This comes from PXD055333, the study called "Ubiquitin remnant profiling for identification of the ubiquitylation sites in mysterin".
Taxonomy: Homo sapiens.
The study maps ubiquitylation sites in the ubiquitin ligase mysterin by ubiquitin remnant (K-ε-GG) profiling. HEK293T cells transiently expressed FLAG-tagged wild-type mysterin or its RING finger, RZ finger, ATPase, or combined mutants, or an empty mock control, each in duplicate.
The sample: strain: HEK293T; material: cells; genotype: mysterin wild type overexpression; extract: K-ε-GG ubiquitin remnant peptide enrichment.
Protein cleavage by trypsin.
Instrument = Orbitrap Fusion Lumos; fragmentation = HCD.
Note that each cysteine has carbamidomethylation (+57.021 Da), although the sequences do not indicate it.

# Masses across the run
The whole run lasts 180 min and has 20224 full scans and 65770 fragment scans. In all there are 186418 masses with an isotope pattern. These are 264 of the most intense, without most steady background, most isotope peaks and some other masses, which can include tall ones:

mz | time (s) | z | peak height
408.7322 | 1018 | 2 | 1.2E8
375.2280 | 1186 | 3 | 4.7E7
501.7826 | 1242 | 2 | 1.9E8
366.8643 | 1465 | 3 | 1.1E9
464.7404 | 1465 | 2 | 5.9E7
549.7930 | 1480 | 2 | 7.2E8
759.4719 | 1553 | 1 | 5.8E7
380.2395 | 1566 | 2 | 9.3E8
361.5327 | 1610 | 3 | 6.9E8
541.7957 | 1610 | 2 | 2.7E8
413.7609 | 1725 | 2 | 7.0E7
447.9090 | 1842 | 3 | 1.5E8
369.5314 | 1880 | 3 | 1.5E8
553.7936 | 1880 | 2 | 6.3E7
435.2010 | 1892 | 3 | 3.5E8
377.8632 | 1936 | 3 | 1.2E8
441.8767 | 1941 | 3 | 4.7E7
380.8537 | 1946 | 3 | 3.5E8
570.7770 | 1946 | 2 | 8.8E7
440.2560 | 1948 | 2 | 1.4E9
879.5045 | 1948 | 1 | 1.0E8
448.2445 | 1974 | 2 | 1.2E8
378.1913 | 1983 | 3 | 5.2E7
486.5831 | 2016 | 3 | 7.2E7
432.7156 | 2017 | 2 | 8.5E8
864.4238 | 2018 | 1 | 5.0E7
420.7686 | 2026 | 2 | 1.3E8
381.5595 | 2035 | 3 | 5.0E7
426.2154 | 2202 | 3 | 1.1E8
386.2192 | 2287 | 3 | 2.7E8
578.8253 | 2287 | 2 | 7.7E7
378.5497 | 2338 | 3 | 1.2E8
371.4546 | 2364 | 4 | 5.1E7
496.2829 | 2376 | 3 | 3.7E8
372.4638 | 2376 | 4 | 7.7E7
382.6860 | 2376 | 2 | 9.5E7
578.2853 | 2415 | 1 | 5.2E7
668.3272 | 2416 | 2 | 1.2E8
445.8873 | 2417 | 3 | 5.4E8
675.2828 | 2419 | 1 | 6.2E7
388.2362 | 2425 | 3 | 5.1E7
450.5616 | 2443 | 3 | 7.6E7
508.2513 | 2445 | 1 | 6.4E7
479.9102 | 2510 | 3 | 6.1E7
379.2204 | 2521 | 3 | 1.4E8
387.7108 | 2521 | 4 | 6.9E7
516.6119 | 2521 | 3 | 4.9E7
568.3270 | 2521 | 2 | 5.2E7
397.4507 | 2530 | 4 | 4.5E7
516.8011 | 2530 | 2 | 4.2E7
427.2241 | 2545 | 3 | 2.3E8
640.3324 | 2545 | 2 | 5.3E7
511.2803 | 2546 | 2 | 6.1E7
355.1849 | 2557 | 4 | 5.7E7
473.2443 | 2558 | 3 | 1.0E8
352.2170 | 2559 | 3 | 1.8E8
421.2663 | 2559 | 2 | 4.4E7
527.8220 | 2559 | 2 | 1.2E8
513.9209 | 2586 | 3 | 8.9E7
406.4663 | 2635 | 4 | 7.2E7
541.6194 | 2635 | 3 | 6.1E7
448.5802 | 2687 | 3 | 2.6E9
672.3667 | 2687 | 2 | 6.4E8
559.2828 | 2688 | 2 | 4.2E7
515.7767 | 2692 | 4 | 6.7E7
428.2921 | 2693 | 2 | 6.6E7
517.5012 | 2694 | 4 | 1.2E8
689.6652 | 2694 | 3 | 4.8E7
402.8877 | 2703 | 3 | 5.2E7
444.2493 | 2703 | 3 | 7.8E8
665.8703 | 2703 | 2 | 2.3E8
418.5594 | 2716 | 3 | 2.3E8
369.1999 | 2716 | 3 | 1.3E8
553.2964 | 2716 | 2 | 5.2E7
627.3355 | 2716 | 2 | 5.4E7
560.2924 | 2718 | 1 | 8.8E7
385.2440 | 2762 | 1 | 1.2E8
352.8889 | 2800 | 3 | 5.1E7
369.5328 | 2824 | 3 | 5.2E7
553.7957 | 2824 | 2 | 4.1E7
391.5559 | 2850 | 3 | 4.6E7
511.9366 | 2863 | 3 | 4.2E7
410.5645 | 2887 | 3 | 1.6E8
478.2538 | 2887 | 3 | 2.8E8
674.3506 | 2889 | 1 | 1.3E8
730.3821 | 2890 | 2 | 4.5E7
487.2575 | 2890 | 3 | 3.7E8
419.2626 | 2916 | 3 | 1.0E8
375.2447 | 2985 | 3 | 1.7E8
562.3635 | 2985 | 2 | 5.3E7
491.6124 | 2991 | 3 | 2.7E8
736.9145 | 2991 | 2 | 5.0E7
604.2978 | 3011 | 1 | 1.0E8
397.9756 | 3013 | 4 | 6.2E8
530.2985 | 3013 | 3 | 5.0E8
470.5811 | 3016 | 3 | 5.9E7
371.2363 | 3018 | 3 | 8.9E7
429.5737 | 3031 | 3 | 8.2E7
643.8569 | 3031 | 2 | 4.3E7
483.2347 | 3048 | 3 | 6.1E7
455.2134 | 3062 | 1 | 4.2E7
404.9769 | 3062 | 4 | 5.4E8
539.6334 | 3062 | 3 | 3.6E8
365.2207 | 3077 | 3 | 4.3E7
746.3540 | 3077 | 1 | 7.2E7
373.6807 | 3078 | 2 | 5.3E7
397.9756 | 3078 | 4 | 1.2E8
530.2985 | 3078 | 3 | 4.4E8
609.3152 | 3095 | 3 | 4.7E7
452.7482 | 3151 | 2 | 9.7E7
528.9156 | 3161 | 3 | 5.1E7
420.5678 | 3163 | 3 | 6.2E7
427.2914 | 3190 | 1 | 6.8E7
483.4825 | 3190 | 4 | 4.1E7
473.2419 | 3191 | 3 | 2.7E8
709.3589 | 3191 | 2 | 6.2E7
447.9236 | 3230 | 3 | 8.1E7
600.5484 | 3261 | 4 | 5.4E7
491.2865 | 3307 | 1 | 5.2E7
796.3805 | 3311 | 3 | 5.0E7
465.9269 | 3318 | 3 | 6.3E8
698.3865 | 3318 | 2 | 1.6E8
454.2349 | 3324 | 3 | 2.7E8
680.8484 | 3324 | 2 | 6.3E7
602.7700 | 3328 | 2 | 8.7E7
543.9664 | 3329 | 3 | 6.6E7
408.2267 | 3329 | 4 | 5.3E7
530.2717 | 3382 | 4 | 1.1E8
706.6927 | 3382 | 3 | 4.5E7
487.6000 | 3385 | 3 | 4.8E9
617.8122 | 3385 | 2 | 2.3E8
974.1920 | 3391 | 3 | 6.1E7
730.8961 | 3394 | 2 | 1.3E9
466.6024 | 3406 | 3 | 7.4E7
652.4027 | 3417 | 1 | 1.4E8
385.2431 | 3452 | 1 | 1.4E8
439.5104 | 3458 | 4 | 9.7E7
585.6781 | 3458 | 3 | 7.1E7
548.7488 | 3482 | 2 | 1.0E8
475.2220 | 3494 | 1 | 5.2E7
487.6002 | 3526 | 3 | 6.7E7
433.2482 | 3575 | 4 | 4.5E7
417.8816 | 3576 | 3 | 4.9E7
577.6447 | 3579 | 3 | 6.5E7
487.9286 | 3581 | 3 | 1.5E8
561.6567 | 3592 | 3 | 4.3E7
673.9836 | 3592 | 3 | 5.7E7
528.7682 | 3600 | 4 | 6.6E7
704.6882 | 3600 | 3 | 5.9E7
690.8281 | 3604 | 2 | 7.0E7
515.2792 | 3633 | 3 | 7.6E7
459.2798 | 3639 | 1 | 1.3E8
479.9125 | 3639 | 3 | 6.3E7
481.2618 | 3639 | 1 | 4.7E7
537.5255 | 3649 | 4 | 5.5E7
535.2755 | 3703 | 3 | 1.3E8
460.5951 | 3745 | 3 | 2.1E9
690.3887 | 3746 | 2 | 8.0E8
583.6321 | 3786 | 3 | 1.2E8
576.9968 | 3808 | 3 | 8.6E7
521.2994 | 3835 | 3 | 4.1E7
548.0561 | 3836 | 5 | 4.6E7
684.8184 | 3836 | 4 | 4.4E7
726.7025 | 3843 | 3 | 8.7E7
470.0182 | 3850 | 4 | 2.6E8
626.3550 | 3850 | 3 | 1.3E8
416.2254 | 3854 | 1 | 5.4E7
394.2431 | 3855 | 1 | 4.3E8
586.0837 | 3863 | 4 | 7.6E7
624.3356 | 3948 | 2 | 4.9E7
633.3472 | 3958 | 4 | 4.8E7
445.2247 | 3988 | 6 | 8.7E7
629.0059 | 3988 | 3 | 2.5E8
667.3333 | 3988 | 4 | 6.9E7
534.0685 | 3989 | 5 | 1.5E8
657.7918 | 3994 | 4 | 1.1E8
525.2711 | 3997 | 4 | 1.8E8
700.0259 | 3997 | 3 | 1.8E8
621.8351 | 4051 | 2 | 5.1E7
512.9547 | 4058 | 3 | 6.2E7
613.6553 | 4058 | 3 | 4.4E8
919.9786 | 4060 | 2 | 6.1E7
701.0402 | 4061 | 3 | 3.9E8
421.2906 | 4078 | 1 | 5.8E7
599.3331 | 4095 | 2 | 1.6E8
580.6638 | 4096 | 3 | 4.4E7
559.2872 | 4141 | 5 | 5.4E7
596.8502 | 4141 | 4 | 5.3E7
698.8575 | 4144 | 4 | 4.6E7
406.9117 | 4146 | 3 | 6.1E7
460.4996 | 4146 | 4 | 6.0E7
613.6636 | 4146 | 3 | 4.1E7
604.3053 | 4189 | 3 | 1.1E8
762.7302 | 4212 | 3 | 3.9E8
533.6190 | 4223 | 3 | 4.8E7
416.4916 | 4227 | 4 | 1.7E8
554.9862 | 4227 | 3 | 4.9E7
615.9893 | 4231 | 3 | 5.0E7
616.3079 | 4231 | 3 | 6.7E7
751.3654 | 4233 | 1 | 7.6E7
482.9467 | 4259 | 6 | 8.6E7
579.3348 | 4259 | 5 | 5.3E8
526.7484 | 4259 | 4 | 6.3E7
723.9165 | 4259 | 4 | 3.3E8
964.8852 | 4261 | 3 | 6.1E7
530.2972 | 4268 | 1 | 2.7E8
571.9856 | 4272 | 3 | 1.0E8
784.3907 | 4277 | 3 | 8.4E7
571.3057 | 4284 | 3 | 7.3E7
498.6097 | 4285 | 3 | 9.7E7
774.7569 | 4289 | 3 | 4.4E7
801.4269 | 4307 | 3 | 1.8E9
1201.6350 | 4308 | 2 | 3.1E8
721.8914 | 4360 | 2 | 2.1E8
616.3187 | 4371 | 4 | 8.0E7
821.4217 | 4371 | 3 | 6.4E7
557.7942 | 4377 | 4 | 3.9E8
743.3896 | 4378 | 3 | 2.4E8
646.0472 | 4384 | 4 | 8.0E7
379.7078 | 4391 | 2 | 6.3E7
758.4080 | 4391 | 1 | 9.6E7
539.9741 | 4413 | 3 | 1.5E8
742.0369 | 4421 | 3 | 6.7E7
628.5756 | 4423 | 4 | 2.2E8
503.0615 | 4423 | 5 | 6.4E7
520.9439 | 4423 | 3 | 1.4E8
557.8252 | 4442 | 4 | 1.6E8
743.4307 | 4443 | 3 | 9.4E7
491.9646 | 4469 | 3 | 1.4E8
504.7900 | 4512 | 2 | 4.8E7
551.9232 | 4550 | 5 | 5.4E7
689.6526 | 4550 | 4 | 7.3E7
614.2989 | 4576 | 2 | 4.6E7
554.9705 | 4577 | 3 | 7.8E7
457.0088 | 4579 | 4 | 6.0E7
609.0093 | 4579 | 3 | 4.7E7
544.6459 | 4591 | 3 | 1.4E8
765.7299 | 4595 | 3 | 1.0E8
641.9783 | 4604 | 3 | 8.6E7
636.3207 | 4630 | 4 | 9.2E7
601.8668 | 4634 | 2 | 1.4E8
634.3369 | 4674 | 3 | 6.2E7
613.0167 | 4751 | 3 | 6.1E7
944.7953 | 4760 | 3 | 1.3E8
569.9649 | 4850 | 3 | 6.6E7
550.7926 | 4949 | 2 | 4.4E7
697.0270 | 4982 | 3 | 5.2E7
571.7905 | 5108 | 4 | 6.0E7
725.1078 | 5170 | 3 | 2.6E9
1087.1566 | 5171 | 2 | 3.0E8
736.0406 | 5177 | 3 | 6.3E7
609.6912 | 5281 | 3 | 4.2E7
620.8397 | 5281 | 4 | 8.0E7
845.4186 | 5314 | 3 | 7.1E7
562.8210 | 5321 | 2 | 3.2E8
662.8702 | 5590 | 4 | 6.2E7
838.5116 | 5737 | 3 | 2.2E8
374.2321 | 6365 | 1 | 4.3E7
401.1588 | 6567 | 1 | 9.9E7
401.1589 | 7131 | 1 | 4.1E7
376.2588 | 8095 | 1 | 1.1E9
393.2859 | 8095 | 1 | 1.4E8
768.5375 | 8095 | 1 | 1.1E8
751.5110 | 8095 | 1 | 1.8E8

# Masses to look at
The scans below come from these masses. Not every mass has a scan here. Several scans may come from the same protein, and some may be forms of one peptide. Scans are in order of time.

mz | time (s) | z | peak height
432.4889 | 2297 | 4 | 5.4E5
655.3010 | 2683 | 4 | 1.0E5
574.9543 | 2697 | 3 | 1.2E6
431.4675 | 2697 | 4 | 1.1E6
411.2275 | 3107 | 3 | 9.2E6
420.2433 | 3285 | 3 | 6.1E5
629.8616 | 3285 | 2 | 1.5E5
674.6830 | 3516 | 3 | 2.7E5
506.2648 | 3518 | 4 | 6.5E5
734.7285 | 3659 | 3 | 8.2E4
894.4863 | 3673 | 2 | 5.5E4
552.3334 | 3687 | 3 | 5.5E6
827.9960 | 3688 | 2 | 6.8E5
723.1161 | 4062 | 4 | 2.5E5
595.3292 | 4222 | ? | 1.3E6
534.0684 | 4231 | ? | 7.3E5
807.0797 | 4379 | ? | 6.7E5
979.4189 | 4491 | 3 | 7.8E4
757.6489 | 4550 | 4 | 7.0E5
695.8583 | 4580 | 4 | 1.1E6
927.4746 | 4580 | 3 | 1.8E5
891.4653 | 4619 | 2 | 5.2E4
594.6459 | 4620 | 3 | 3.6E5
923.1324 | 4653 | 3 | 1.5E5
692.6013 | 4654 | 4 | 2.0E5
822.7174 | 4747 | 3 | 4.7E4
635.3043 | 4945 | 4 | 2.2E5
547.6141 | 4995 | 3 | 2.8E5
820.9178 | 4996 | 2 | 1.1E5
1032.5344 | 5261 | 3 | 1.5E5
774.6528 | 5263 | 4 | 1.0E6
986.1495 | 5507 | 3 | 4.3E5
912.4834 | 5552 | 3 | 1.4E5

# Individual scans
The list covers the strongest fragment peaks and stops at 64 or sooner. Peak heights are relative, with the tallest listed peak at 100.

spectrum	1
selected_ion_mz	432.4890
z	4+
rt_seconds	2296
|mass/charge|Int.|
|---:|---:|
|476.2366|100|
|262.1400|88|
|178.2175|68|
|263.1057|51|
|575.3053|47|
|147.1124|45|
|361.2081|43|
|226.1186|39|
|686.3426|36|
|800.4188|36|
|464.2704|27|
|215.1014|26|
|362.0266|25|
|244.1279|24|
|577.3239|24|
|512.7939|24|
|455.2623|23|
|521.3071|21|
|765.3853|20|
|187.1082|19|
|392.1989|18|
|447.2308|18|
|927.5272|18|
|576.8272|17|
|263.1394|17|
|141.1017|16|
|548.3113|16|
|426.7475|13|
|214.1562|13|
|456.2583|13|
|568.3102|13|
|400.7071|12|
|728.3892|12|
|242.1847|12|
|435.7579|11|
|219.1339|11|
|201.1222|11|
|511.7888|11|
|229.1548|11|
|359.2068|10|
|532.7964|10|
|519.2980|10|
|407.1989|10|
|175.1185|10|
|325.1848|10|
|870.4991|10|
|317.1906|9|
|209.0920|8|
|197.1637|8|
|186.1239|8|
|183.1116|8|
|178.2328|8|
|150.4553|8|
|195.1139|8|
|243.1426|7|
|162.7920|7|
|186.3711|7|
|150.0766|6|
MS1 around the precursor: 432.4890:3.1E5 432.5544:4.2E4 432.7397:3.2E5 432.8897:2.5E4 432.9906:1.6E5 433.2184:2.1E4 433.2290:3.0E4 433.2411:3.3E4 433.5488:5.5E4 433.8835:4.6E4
Peptide call: K[+114.0429]LKEDKAPQVDVDK
Probability correct: 50%
Could also be: KLK[+114.0429]EDKAPQVDVDK, 30%; KLKEDK[+114.0429]APQVDVDK, 15%
These differ only in where the modification sits.
Source protein: Glycine--tRNA ligase (GARS1, P41250)
Peak labels (first sequence): y1 147.11; y2 262.14; y3 361.21; y4 476.24; y5 575.31; y7 800.42; y7(2+) 400.71; b5 728.39; b7 927.53; b7(2+) 464.27; b8(2+) 512.79; b9(2+) 576.83; y2-H2O 244.13; y6-NH3 686.34; y7-NH3(2+) 392.20; b7-H2O(2+) 455.26; b9-NH3(2+) 568.31; int(VD-CO) 187.11; int(VD) 215.10; int(PQ) 226.12; int(LK) 242.18; int(PQV) 325.18; b9(2+)+i 577.32

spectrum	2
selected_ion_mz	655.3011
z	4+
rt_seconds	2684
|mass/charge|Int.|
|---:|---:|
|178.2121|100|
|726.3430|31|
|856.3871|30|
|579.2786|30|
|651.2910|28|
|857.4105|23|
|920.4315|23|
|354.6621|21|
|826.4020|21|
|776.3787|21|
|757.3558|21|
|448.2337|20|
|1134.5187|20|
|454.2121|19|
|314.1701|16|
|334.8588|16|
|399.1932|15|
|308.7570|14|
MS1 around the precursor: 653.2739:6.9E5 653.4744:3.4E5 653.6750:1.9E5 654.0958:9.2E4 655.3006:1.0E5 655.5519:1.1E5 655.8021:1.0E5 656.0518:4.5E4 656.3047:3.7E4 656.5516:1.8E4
Peptide call: AAAHHYGAQCDKPNK[+114.0429]EFMLCR
Probability correct: 60%
Could also be: AAAHHYGAQCDK[+114.0429]PNKEFMLCR, 30%
These differ only in where the modification sits.
Source protein: NADH dehydrogenase [ubiquinone] 1 alpha subcomplex subunit 8 (NDUFA8, P51970)
Peak labels (first sequence): y3 448.23; y4 579.28; y5 726.34; y11(2+) 776.38; y12(2+) 856.39; y13(2+) 920.43; y17(2+) 1134.52; b6 651.29; b7(2+) 354.66; b9(2+) 454.21

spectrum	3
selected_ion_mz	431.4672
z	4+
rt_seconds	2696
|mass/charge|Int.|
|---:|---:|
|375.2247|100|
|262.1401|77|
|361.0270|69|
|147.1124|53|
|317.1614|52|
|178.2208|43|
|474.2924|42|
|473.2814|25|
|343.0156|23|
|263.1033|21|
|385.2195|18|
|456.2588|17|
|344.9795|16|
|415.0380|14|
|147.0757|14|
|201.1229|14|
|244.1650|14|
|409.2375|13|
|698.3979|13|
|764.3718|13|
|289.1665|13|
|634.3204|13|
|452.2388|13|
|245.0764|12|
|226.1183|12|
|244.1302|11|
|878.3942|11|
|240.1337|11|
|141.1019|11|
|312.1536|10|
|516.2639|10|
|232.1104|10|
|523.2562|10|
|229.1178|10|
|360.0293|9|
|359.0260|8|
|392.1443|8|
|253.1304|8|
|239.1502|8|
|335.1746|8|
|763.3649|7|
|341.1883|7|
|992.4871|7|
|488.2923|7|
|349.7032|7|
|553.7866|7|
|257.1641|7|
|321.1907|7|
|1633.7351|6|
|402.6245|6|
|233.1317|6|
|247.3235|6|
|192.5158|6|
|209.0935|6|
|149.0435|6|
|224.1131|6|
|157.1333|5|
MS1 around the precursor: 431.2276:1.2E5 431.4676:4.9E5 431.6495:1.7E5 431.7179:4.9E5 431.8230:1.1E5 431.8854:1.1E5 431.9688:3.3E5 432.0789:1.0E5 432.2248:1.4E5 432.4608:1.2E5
Peptide call: KQQAK[+114.0429]FDECVLDK
Probability correct: 99%
Source protein: NADH dehydrogenase [ubiquinone] 1 alpha subcomplex subunit 8 (NDUFA8, P51970)
Peak labels: y1 147.11; y2 262.14; y3 375.22; y4 474.29; y5 634.32; y6 763.36; y7 878.39; b2 257.16; b3 385.22; b4 456.26; b5 698.40; b5(2+) 349.70; y2-H2O 244.13; b2-H2O 239.15; b2-NH3 240.13; b5-NH3(2+) 341.19; int(LD-CO) 201.12; int(LD) 229.12; int(DE) 245.08; int(FD) 263.10; int(FDE) 392.14

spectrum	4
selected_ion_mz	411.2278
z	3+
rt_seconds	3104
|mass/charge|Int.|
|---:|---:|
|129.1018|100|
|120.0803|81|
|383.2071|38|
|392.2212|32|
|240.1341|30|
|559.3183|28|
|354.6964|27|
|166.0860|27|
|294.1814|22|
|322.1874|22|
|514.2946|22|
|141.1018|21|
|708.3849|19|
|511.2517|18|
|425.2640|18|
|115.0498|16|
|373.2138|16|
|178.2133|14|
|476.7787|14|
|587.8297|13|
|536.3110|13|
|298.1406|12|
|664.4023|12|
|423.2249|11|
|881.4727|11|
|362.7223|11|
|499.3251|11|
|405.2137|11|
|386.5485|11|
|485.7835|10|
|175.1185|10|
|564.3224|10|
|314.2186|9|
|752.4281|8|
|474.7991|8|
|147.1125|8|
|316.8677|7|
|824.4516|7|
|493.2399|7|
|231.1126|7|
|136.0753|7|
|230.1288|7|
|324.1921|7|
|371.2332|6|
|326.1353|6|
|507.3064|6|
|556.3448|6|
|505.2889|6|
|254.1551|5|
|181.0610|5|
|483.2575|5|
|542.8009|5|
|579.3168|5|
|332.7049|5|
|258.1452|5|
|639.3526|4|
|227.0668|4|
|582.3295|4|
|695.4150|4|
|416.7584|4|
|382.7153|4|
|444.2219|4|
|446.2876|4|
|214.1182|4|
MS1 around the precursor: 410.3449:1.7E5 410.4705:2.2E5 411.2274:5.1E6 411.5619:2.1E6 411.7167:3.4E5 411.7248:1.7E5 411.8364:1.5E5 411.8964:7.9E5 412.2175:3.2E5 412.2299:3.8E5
Peptide call: [-17.0265]-QIDDLKK[+114.0429]FK
Probability correct: 50%
Source protein: Ataxin-2 (ATXN2, Q99700), if the peptide is right
Peak labels: y1 147.11; y2 294.18; y3 536.31; y4 664.40; y4(2+) 332.70; y1-H2O 129.10; y4-NH3(2+) 324.19; parent-H2O(3+) 405.21; imm. F 120.08

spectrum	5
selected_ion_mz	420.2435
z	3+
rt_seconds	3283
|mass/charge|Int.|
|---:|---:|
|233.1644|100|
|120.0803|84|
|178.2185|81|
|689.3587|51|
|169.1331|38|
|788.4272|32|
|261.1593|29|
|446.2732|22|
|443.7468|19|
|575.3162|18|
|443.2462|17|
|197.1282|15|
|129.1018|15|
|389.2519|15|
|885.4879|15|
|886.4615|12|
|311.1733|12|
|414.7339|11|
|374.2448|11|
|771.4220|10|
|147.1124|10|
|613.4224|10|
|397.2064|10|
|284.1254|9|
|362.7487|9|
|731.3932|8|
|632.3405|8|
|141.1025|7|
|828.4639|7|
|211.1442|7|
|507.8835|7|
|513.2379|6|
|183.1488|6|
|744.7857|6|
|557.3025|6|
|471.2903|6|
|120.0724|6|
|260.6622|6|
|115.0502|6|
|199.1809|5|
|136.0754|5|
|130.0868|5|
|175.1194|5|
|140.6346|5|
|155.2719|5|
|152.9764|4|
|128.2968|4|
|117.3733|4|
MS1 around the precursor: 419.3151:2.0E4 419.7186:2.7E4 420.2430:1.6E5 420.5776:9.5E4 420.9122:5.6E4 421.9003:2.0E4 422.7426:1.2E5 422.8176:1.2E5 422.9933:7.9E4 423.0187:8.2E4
Peptide call: FILPVNEGK[+114.0429]K
Probability correct: 99%
Source protein: Ribosome maturation protein SBDS (SBDS, Q9Y3A5)
Peak labels: y1 147.11; y2 389.25; y3 446.27; y4 575.32; y5 689.36; y6 788.43; y7 885.49; y7(2+) 443.25; b2 261.16; b3 374.24; y1-H2O 129.10; y1-NH3 130.09; y4-H2O 557.30; a2 233.16; int(PV-CO) 169.13; int(LP-CO) 183.15; int(PV) 197.13; int(LP) 211.14; int(PVN) 311.17; imm. F 120.08

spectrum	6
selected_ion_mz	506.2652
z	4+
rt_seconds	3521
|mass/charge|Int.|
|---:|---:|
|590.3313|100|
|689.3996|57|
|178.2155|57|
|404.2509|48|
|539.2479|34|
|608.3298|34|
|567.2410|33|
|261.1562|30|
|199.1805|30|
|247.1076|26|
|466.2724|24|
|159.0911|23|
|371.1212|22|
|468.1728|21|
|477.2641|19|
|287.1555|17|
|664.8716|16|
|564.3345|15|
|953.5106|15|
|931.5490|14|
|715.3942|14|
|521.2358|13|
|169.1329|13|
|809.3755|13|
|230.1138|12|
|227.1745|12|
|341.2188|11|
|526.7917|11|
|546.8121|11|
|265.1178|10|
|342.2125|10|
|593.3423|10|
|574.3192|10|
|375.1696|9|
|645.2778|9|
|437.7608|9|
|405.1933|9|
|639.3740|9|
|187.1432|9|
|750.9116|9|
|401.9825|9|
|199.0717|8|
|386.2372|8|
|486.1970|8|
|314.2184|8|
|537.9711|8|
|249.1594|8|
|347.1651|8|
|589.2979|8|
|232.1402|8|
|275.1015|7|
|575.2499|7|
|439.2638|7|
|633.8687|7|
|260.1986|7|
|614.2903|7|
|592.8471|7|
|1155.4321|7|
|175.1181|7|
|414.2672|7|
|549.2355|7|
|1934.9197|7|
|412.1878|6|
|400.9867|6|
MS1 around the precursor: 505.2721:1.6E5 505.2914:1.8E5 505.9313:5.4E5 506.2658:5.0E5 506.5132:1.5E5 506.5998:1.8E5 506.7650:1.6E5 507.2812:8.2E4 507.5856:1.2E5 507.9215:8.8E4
Peptide call: EYTQATIYVHK[+114.0429]VVDNK
Probability correct: 95%
Source protein: Ubiquitin carboxyl-terminal hydrolase 48 (USP48, Q86UV5)
Peak labels: y2 261.16; y5 574.32; y7 953.51; y7(2+) 477.26; y8(2+) 526.79; y9(2+) 608.33; y10(2+) 664.87; y11(2+) 715.39; y12(2+) 750.91; b2-H2O 275.10; b5-H2O 575.25; a2 265.12

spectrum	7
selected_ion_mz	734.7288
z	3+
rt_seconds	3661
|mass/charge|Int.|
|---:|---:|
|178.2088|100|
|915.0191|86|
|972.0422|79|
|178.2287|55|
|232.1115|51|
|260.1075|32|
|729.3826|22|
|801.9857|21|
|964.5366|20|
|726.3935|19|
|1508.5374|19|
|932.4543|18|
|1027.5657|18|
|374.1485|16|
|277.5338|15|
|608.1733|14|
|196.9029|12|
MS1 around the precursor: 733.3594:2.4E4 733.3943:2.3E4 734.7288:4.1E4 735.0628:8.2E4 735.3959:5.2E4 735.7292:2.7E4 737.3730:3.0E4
Peptide call: CVNPETK[+114.0429]RPYTVILIER
Probability correct: 60%
Source protein: Ribosome maturation protein SBDS (SBDS, Q9Y3A5), if the peptide is right
Peak labels: y14(2+) 915.02; y15(2+) 972.04; b2 260.11; b3 374.15; a2 232.11; int(PETK[+114.0429]R) 726.39

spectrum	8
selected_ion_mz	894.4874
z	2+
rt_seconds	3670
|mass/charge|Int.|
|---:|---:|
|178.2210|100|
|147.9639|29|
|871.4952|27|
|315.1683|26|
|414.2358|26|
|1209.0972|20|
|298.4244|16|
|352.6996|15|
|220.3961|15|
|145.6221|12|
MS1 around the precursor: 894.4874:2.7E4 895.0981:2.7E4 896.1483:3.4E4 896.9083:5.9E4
Peptide call: TVNVVQFEPSK[+114.0429]GAIGK
Probability correct: 55%
Source protein: Glycine--tRNA ligase (GARS1, P41250), if the peptide is right
Peak labels: y8 871.50; b3 315.17; b4 414.24

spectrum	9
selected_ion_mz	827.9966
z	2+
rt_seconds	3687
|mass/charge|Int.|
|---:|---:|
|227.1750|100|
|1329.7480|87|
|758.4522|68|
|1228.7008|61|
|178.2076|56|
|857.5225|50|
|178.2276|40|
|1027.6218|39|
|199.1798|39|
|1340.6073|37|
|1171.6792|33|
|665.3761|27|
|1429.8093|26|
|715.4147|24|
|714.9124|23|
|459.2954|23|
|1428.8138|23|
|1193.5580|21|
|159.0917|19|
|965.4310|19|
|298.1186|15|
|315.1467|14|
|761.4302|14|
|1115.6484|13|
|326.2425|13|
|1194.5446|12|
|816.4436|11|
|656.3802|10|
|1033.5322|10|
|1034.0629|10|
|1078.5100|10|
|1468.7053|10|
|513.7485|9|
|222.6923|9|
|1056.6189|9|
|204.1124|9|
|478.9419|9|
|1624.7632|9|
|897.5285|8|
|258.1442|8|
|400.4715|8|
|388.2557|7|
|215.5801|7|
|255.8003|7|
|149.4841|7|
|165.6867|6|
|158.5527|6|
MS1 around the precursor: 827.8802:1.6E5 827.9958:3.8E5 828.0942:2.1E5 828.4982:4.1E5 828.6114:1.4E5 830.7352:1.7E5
Peptide call: ILVTGGSGLVGK[+114.0429]AIQK
Probability correct: 99%
Source protein: GDP-L-fucose synthase (GFUS, Q13630)
Peak labels: y3 388.26; y4 459.30; y6 758.45; y7 857.52; y9 1027.62; y11 1171.68; y12 1228.70; y13 1329.75; y13(2+) 665.38; y14 1428.81; y14(2+) 714.91; b2 227.18; b3 326.24; y2-NH3 258.14; y13-H2O(2+) 656.38; a2 199.18; y14(2+)+i 715.41; y14+i 1429.81

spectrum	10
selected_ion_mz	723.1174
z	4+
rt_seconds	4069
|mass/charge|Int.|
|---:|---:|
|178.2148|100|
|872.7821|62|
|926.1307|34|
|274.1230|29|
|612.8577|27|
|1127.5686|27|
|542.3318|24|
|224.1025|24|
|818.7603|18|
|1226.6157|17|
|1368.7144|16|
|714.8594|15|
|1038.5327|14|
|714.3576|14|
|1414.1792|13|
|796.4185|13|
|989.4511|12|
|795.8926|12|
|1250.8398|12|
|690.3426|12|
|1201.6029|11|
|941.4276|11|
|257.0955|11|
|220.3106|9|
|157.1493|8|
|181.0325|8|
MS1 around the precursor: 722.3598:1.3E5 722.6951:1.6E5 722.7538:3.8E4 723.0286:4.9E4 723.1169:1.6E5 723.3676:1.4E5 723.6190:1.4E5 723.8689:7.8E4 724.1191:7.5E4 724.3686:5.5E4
Peptide call: not identified

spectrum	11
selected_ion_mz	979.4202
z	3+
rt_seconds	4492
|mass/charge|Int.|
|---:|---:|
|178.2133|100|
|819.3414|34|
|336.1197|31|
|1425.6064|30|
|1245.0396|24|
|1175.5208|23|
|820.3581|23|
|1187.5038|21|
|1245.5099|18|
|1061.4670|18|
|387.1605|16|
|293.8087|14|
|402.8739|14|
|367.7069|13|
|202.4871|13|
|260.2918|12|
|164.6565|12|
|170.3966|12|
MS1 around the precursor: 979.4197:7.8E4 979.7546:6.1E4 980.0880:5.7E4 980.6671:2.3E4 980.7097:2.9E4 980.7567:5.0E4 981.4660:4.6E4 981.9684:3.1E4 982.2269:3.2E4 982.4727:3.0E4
Peptide call: YGDINFDDLNSEQSYNK[+114.0429]SFCYSR
Probability correct: 90%
Source protein: Retinol dehydrogenase 14 (RDH14, Q9HBH5)
Peak labels: y6 819.34; y7 1061.47; y8 1175.52; y10 1425.61; y18(2+) 1187.50; b3 336.12

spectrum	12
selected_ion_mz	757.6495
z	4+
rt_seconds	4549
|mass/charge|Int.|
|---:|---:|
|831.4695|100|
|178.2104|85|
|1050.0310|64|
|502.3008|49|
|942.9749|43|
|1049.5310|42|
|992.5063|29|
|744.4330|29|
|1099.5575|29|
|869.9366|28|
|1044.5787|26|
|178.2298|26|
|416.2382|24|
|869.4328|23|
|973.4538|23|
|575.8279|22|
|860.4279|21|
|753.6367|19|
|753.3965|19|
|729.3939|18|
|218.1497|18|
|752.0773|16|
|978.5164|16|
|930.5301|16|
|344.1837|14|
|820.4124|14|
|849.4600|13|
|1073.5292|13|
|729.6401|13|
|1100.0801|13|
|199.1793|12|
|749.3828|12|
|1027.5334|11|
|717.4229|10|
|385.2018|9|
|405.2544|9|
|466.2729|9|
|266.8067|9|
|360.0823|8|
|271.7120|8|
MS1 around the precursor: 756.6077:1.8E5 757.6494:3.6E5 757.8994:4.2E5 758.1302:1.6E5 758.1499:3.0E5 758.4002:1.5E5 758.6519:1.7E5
Peptide call: SGVEKDLDEVLQTHSVFVNVSK[+114.0429]GQVAK
Probability correct: 90%
Source protein: Ribosome maturation protein SBDS (SBDS, Q9Y3A5)
Peak labels: y2 218.15; y5 502.30; y6 744.43; y7 831.47; y7(2+) 416.24; y8 930.53; y9 1044.58; b9 973.45; b16(2+) 869.43; b17(2+) 942.97; b18(2+) 992.51; b19(2+) 1049.53; y9-NH3 1027.53; y15-NH3(2+) 849.46; b16-H2O(2+) 860.43; parent-NH3(4+) 753.40; b16(2+)+i 869.94; b19(2+)+i 1050.03

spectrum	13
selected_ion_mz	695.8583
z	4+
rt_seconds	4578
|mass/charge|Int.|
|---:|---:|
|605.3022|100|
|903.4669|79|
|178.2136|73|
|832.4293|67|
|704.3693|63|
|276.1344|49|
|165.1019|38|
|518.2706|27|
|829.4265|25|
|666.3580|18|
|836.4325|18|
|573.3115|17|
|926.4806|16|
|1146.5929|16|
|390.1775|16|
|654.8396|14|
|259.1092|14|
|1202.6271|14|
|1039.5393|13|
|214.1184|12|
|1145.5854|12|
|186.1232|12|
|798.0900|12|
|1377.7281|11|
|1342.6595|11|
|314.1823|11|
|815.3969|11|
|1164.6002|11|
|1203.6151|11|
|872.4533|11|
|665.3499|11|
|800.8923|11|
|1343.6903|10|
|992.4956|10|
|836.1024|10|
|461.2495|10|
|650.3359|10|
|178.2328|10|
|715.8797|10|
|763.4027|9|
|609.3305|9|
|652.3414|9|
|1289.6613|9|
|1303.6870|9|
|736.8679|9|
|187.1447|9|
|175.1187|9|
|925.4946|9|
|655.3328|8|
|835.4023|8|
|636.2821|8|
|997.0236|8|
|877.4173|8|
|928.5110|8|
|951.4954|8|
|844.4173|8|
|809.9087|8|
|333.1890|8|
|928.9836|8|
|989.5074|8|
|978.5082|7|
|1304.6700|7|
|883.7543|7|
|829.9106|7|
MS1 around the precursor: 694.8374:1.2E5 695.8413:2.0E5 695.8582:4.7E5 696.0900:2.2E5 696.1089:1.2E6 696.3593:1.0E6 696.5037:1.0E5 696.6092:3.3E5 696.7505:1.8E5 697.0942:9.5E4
Peptide call: FQNVADLHLYLYSAK[+114.0429]AQVSGQSAR
Probability correct: 99%
Source protein: Glycine--tRNA ligase (GARS1, P41250)
Peak labels: y1 175.12; y3 333.19; y4 461.25; y5 518.27; y6 605.30; y7 704.37; y8 832.43; y9 903.47; y10(2+) 573.31; y12 1303.69; y12(2+) 652.34; y17(2+) 997.02; y20(2+) 1146.59; b2 276.13; b3 390.18; b16(3+) 650.34; y8-NH3 815.40; b2-NH3 259.11; b14-NH3(2+) 809.91; int(NV-CO) 186.12; int(NV) 214.12; int(AK[+114.0429]) 314.18

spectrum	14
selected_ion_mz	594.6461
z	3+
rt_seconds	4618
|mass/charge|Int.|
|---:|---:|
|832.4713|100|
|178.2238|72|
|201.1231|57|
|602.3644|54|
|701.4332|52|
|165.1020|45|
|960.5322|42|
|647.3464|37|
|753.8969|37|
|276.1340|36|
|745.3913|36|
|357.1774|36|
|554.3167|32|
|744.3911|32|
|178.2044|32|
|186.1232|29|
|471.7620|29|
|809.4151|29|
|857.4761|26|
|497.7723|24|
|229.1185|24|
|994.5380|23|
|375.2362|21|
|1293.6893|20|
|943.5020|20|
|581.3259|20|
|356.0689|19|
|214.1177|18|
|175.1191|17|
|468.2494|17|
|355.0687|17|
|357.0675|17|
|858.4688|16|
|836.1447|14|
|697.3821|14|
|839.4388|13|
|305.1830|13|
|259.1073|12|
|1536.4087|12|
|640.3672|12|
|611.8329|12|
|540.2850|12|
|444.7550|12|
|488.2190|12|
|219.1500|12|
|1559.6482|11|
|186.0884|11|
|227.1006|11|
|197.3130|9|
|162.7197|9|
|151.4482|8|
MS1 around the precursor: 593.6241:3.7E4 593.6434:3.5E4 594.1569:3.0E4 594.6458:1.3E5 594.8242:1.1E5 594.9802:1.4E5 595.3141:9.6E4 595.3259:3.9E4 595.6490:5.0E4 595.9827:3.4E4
Compared with scan 13, this peptide measures about 998.49 Da lighter. Shared peaks include scan 13's b2. Moved by the same mass, divided by the ion's charge: that scan's y17(2+) to 497.77 (y8(2+) here), y20(2+) to 647.35 (y11(2+) here).
Peptide call: FQNVADLHLYLYSAK
Probability correct: 99%
Source protein: Glycine--tRNA ligase (GARS1, P41250)
Peak labels: y3 305.18; y4 468.25; y5 581.33; y6 744.39; y7 857.48; y8 994.54; y8(2+) 497.77; y9(2+) 554.32; y10(2+) 611.83; y11 1293.69; y11(2+) 647.35; y13(2+) 753.90; b2 276.13; y2-NH3 201.12; y13-NH3(2+) 745.39; b2-NH3 259.11; b14-H2O(2+) 809.42

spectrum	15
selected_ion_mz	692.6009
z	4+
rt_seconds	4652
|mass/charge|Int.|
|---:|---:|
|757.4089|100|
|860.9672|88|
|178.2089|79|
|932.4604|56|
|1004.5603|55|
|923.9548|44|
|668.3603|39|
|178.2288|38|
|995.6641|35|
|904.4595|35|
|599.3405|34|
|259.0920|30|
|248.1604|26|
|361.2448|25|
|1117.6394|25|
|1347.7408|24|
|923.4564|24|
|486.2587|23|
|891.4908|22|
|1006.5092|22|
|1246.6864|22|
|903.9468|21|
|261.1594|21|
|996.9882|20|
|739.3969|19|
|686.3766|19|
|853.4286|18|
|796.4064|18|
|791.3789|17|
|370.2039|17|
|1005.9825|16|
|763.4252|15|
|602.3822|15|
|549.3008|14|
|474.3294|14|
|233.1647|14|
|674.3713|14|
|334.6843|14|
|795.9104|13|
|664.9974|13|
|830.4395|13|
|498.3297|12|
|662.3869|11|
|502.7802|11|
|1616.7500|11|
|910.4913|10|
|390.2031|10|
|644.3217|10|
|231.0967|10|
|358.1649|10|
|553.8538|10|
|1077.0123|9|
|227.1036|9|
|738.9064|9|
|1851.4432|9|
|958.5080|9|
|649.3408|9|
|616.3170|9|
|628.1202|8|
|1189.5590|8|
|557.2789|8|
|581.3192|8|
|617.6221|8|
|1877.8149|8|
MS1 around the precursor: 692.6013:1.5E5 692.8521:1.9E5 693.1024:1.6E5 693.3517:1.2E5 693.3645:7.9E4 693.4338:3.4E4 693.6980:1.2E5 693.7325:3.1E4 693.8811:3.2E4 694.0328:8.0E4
Peptide call: KEDLISAFGTDDQTEICK[+114.0429]QILTK
Probability correct: 99%
Source protein: Ribosome maturation protein SBDS (SBDS, Q9Y3A5)
Peak labels: y2 248.16; y3 361.24; y4 474.33; y5 602.38; y7 1004.56; y7(2+) 502.78; y8 1117.64; y9 1246.69; y10 1347.74; y10(2+) 674.37; y12(2+) 795.91; y13(2+) 853.43; y14(2+) 903.95; y15(2+) 932.46; y16(2+) 1005.98; b4 486.26; b5 599.34; b6 686.38; b7 757.41; y15-H2O(2+) 923.46; y15-NH3(2+) 923.95; y16-H2O(2+) 996.99; b5-H2O 581.32; b6-H2O 668.36; b6-H2O(2+) 334.68; b7-H2O 739.40; b7-H2O(2+) 370.20; int(TE) 231.10; int(ICK[+114.0429]Q) 644.32; y12(2+)+i 796.41

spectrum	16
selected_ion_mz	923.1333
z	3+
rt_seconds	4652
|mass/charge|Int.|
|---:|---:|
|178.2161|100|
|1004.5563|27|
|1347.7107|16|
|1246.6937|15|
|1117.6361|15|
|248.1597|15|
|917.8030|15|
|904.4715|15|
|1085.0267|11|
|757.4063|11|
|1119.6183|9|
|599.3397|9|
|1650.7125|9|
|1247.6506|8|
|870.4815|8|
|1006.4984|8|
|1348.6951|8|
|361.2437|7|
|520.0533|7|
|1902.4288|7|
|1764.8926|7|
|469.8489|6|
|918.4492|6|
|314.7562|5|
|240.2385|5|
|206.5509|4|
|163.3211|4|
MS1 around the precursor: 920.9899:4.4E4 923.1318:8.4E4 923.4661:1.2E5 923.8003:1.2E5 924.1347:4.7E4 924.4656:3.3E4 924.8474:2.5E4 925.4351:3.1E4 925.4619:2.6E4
The same neutral mass as scan 15, in a different charge state and at about the same time. The peaks in common include scan 15's b5, b7, y2, y3, y7, y8 and y9.
Peptide call: KEDLISAFGTDDQTEICK[+114.0429]QILTK
Probability correct: 90%
Source protein: Ribosome maturation protein SBDS (SBDS, Q9Y3A5)
Peak labels: y2 248.16; y3 361.24; y7 1004.56; y8 1117.64; y9 1246.69; y10 1347.71; y18(2+) 1085.03; b5 599.34; b7 757.41; b8 904.47

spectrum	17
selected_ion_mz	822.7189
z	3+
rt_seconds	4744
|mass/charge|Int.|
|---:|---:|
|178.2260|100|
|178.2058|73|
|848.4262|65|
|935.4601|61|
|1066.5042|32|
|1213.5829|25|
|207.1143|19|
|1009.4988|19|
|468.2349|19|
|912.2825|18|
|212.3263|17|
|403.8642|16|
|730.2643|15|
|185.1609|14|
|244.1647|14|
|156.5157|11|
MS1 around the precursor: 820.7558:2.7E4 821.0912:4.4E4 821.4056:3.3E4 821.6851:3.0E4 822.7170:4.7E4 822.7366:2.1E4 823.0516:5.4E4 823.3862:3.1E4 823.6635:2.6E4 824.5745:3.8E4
Peptide call: YASIEK[+114.0429]NGEFFMSPNDFVTR
Probability correct: 60%
Source protein: Electrogenic aspartate/glutamate antiporter SLC25A13, mitochondrial (SLC25A13, Q9UJS0), if the peptide is right
Peak labels: y7 848.43; y8 935.46; y8(2+) 468.23; y9 1066.50; y10 1213.58; a2 207.11

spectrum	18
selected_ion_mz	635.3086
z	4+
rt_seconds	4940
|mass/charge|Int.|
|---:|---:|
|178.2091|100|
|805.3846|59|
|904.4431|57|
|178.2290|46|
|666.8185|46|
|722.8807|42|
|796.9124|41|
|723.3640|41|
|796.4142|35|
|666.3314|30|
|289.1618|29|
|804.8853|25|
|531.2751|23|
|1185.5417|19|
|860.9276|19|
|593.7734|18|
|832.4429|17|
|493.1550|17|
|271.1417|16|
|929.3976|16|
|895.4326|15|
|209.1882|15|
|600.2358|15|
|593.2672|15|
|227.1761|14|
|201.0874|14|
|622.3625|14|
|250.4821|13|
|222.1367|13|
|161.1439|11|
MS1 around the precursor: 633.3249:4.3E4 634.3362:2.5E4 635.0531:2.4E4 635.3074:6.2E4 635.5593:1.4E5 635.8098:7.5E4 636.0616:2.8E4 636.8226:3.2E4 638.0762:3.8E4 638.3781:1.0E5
Peptide call: QLTDCISEFLK[+114.0429]EEKLEGDNR
Probability correct: 70%
Could also be: QLTDCISEFLKEEK[+114.0429]LEGDNR, 20%
These differ only in where the modification sits.
Source protein: Ubiquitin carboxyl-terminal hydrolase 48 (USP48, Q86UV5)
Peak labels (first sequence): y2 289.16; y10(2+) 666.33; y11(2+) 722.88; y12(2+) 796.41; y12(3+) 531.28; y13(2+) 860.93; y14(2+) 904.44; y14-H2O(2+) 895.43; b8-H2O 929.40; y12(2+)+i 796.91

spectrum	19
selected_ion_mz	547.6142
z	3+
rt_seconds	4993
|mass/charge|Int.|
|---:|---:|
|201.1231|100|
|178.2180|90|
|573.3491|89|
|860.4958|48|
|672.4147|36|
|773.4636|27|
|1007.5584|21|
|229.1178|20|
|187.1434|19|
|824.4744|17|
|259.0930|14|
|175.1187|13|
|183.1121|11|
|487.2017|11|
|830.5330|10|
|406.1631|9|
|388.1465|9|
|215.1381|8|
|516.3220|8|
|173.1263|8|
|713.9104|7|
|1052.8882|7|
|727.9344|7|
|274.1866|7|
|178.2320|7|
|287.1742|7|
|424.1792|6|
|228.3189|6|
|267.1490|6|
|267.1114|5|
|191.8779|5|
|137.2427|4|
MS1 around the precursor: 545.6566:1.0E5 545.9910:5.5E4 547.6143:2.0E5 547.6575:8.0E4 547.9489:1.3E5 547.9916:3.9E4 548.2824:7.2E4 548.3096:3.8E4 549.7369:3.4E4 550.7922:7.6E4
Peptide call: DLEEFFSTVGK[+114.0429]VR
Probability correct: 99%
Source protein: RNA-binding protein 39 (RBM39, Q14498)
Peak labels: y1 175.12; y2 274.19; y3 516.32; y4 573.35; y4(2+) 287.17; y5 672.41; y6 773.46; y7 860.50; y8 1007.56; b2 229.12; b4 487.20; a2 201.12; int(EE) 259.09; int(EEF-H2O) 388.15; int(EEF) 406.16

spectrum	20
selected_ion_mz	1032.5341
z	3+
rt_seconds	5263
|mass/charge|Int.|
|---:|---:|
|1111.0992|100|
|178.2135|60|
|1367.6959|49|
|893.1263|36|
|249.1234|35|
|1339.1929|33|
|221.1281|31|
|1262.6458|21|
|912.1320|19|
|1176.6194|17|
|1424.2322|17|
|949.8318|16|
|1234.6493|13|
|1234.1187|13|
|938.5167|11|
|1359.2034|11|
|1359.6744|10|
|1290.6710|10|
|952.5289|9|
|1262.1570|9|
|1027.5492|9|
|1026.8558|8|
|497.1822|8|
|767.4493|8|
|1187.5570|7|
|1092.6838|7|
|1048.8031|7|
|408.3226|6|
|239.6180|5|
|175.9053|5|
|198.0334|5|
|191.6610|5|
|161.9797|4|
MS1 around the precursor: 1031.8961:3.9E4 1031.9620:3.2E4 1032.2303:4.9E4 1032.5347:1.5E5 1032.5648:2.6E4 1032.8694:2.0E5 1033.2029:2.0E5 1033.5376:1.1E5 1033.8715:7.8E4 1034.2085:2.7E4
Peptide call: TFIGPGGNMPGYLRPETAQGIFLNFK[+114.0429]R
Probability correct: 90%
Source protein: Glycine--tRNA ligase (GARS1, P41250)
Peak labels: y6 938.52; y15(2+) 952.53; y18(2+) 1111.10; y19(2+) 1176.62; y21(2+) 1262.16; y22(2+) 1290.67; y23(2+) 1339.19; y24(2+) 1367.70; y24(3+) 912.13; y25(2+) 1424.23; y25(3+) 949.83; b2 249.12; y24-NH3(2+) 1359.20; a2 221.13; parent-NH3(3+) 1026.86

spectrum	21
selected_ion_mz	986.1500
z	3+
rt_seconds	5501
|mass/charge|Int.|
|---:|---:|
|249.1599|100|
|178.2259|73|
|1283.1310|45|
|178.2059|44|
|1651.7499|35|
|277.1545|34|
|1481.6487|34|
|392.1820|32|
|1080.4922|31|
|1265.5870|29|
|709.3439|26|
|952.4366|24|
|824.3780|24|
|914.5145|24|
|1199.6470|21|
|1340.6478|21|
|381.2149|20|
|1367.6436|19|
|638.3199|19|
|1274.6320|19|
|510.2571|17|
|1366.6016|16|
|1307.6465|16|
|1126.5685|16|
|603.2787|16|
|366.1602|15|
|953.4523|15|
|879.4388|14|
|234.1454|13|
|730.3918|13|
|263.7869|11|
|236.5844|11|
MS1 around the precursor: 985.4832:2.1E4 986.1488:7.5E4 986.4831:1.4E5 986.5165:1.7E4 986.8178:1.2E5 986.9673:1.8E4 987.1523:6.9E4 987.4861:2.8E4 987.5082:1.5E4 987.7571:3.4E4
Peptide call: YIDPSGFVK[+114.0429]ALGLDTGQQQDAQEFSK
Probability correct: 99%
Source protein: Ubiquitin carboxyl-terminal hydrolase 48 (USP48, Q86UV5)
Peak labels: y2 234.15; y3 381.21; y4 510.26; y5 638.32; y6 709.34; y7 824.38; y8 952.44; y9 1080.49; y11 1265.59; y12 1366.60; y13 1481.65; y15 1651.75; y23(2+) 1283.13; y24(2+) 1340.65; b2 277.15; b3 392.18; b8 879.44; y23-NH3(2+) 1274.63; a2 249.16; int(PSGFVK[+114.0429]) 730.39

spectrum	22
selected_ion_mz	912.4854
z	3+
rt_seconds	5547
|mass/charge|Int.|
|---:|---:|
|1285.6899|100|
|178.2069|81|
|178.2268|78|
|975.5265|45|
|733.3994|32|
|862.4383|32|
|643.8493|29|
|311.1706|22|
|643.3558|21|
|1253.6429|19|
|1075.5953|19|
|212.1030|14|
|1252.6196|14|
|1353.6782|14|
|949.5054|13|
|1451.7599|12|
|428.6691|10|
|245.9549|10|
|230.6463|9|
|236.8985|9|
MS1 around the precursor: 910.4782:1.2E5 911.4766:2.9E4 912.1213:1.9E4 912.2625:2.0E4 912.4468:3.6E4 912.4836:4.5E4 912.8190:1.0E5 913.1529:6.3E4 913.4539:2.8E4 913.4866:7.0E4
Peptide call: FQK[+114.0429]TLYVEEVVPNVIEPSFGLGR
Probability correct: 60%
Source protein: Glycine--tRNA ligase (GARS1, P41250), if the peptide is right
Peak labels: y7 733.40; y8 862.44; y9 975.53; y12 1285.69; b9 1252.62; int(PN) 212.10; int(VPN) 311.17

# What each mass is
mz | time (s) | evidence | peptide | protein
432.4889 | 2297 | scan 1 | K[+114.0429]LKEDKAPQVDVDK (site uncertain) | GARS1
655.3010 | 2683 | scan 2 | AAAHHYGAQCDKPNK[+114.0429]EFMLCR (site uncertain) | NDUFA8
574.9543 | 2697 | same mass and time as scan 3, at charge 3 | KQQAK[+114.0429]FDECVLDK | NDUFA8
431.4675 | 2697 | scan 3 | KQQAK[+114.0429]FDECVLDK | NDUFA8
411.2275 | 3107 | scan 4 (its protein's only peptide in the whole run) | [-17.0265]-QIDDLKK[+114.0429]FK (uncertain) | ATXN2, if the peptide is right (rests on one peptide)
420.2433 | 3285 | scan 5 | FILPVNEGK[+114.0429]K | SBDS
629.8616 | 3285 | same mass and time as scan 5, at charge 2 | FILPVNEGK[+114.0429]K | SBDS
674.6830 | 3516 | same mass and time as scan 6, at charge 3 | EYTQATIYVHK[+114.0429]VVDNK | USP48
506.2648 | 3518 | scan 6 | EYTQATIYVHK[+114.0429]VVDNK | USP48
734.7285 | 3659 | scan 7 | CVNPETK[+114.0429]RPYTVILIER (uncertain) | SBDS, if the peptide is right
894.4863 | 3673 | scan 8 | TVNVVQFEPSK[+114.0429]GAIGK (uncertain) | GARS1, if the peptide is right
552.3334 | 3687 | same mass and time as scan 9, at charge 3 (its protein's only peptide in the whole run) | ILVTGGSGLVGK[+114.0429]AIQK | GFUS (rests on one peptide)
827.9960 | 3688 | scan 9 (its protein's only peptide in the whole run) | ILVTGGSGLVGK[+114.0429]AIQK | GFUS (rests on one peptide)
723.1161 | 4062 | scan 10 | no label | -
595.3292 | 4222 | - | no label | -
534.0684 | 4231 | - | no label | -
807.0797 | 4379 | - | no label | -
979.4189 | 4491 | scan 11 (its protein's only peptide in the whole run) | YGDINFDDLNSEQSYNK[+114.0429]SFCYSR | RDH14 (rests on one peptide)
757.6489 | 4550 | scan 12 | SGVEKDLDEVLQTHSVFVNVSK[+114.0429]GQVAK | SBDS
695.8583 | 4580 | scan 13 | FQNVADLHLYLYSAK[+114.0429]AQVSGQSAR | GARS1
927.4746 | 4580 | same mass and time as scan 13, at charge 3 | FQNVADLHLYLYSAK[+114.0429]AQVSGQSAR | GARS1
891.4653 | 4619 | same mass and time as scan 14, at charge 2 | FQNVADLHLYLYSAK | GARS1
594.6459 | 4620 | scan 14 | FQNVADLHLYLYSAK | GARS1
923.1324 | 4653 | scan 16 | KEDLISAFGTDDQTEICK[+114.0429]QILTK | SBDS
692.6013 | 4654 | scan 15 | KEDLISAFGTDDQTEICK[+114.0429]QILTK | SBDS
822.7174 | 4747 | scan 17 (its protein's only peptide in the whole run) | YASIEK[+114.0429]NGEFFMSPNDFVTR (uncertain) | SLC25A13, if the peptide is right (rests on one peptide)
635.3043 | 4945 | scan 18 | QLTDCISEFLK[+114.0429]EEKLEGDNR (site uncertain) | USP48
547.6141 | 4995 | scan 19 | DLEEFFSTVGK[+114.0429]VR | RBM39
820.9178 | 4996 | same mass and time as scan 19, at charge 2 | DLEEFFSTVGK[+114.0429]VR | RBM39
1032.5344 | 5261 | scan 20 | TFIGPGGNMPGYLRPETAQGIFLNFK[+114.0429]R | GARS1
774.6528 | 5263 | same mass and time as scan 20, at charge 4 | TFIGPGGNMPGYLRPETAQGIFLNFK[+114.0429]R | GARS1
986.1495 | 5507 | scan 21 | YIDPSGFVK[+114.0429]ALGLDTGQQQDAQEFSK | USP48
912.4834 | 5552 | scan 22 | FQK[+114.0429]TLYVEEVVPNVIEPSFGLGR (uncertain) | GARS1, if the peptide is right

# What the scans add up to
- Scans 1, 13, 14 and 20: 4 peptides of Glycine--tRNA ligase (GARS1, P41250). These scans cover residues 80-93, 284-310 and 365-388 of its 739 residues. Scans 8 and 22 may belong here too.
- Scans 2 and 3: 2 peptides of NADH dehydrogenase [ubiquinone] 1 alpha subcomplex subunit 8 (NDUFA8, P51970). These scans cover residues 27-47 and 102-114 of its 172 residues.
- Scans 5, 12, 15 and 16: 3 peptides of Ribosome maturation protein SBDS (SBDS, Q9Y3A5). These scans cover residues 41-90 and 176-185 of its 250 residues. Scan 7 may belong here too.
- Scans 6, 18 and 21: 3 peptides of Ubiquitin carboxyl-terminal hydrolase 48 (USP48, Q86UV5). These scans cover residues 162-187, 248-267 and 858-873 of its 1035 residues.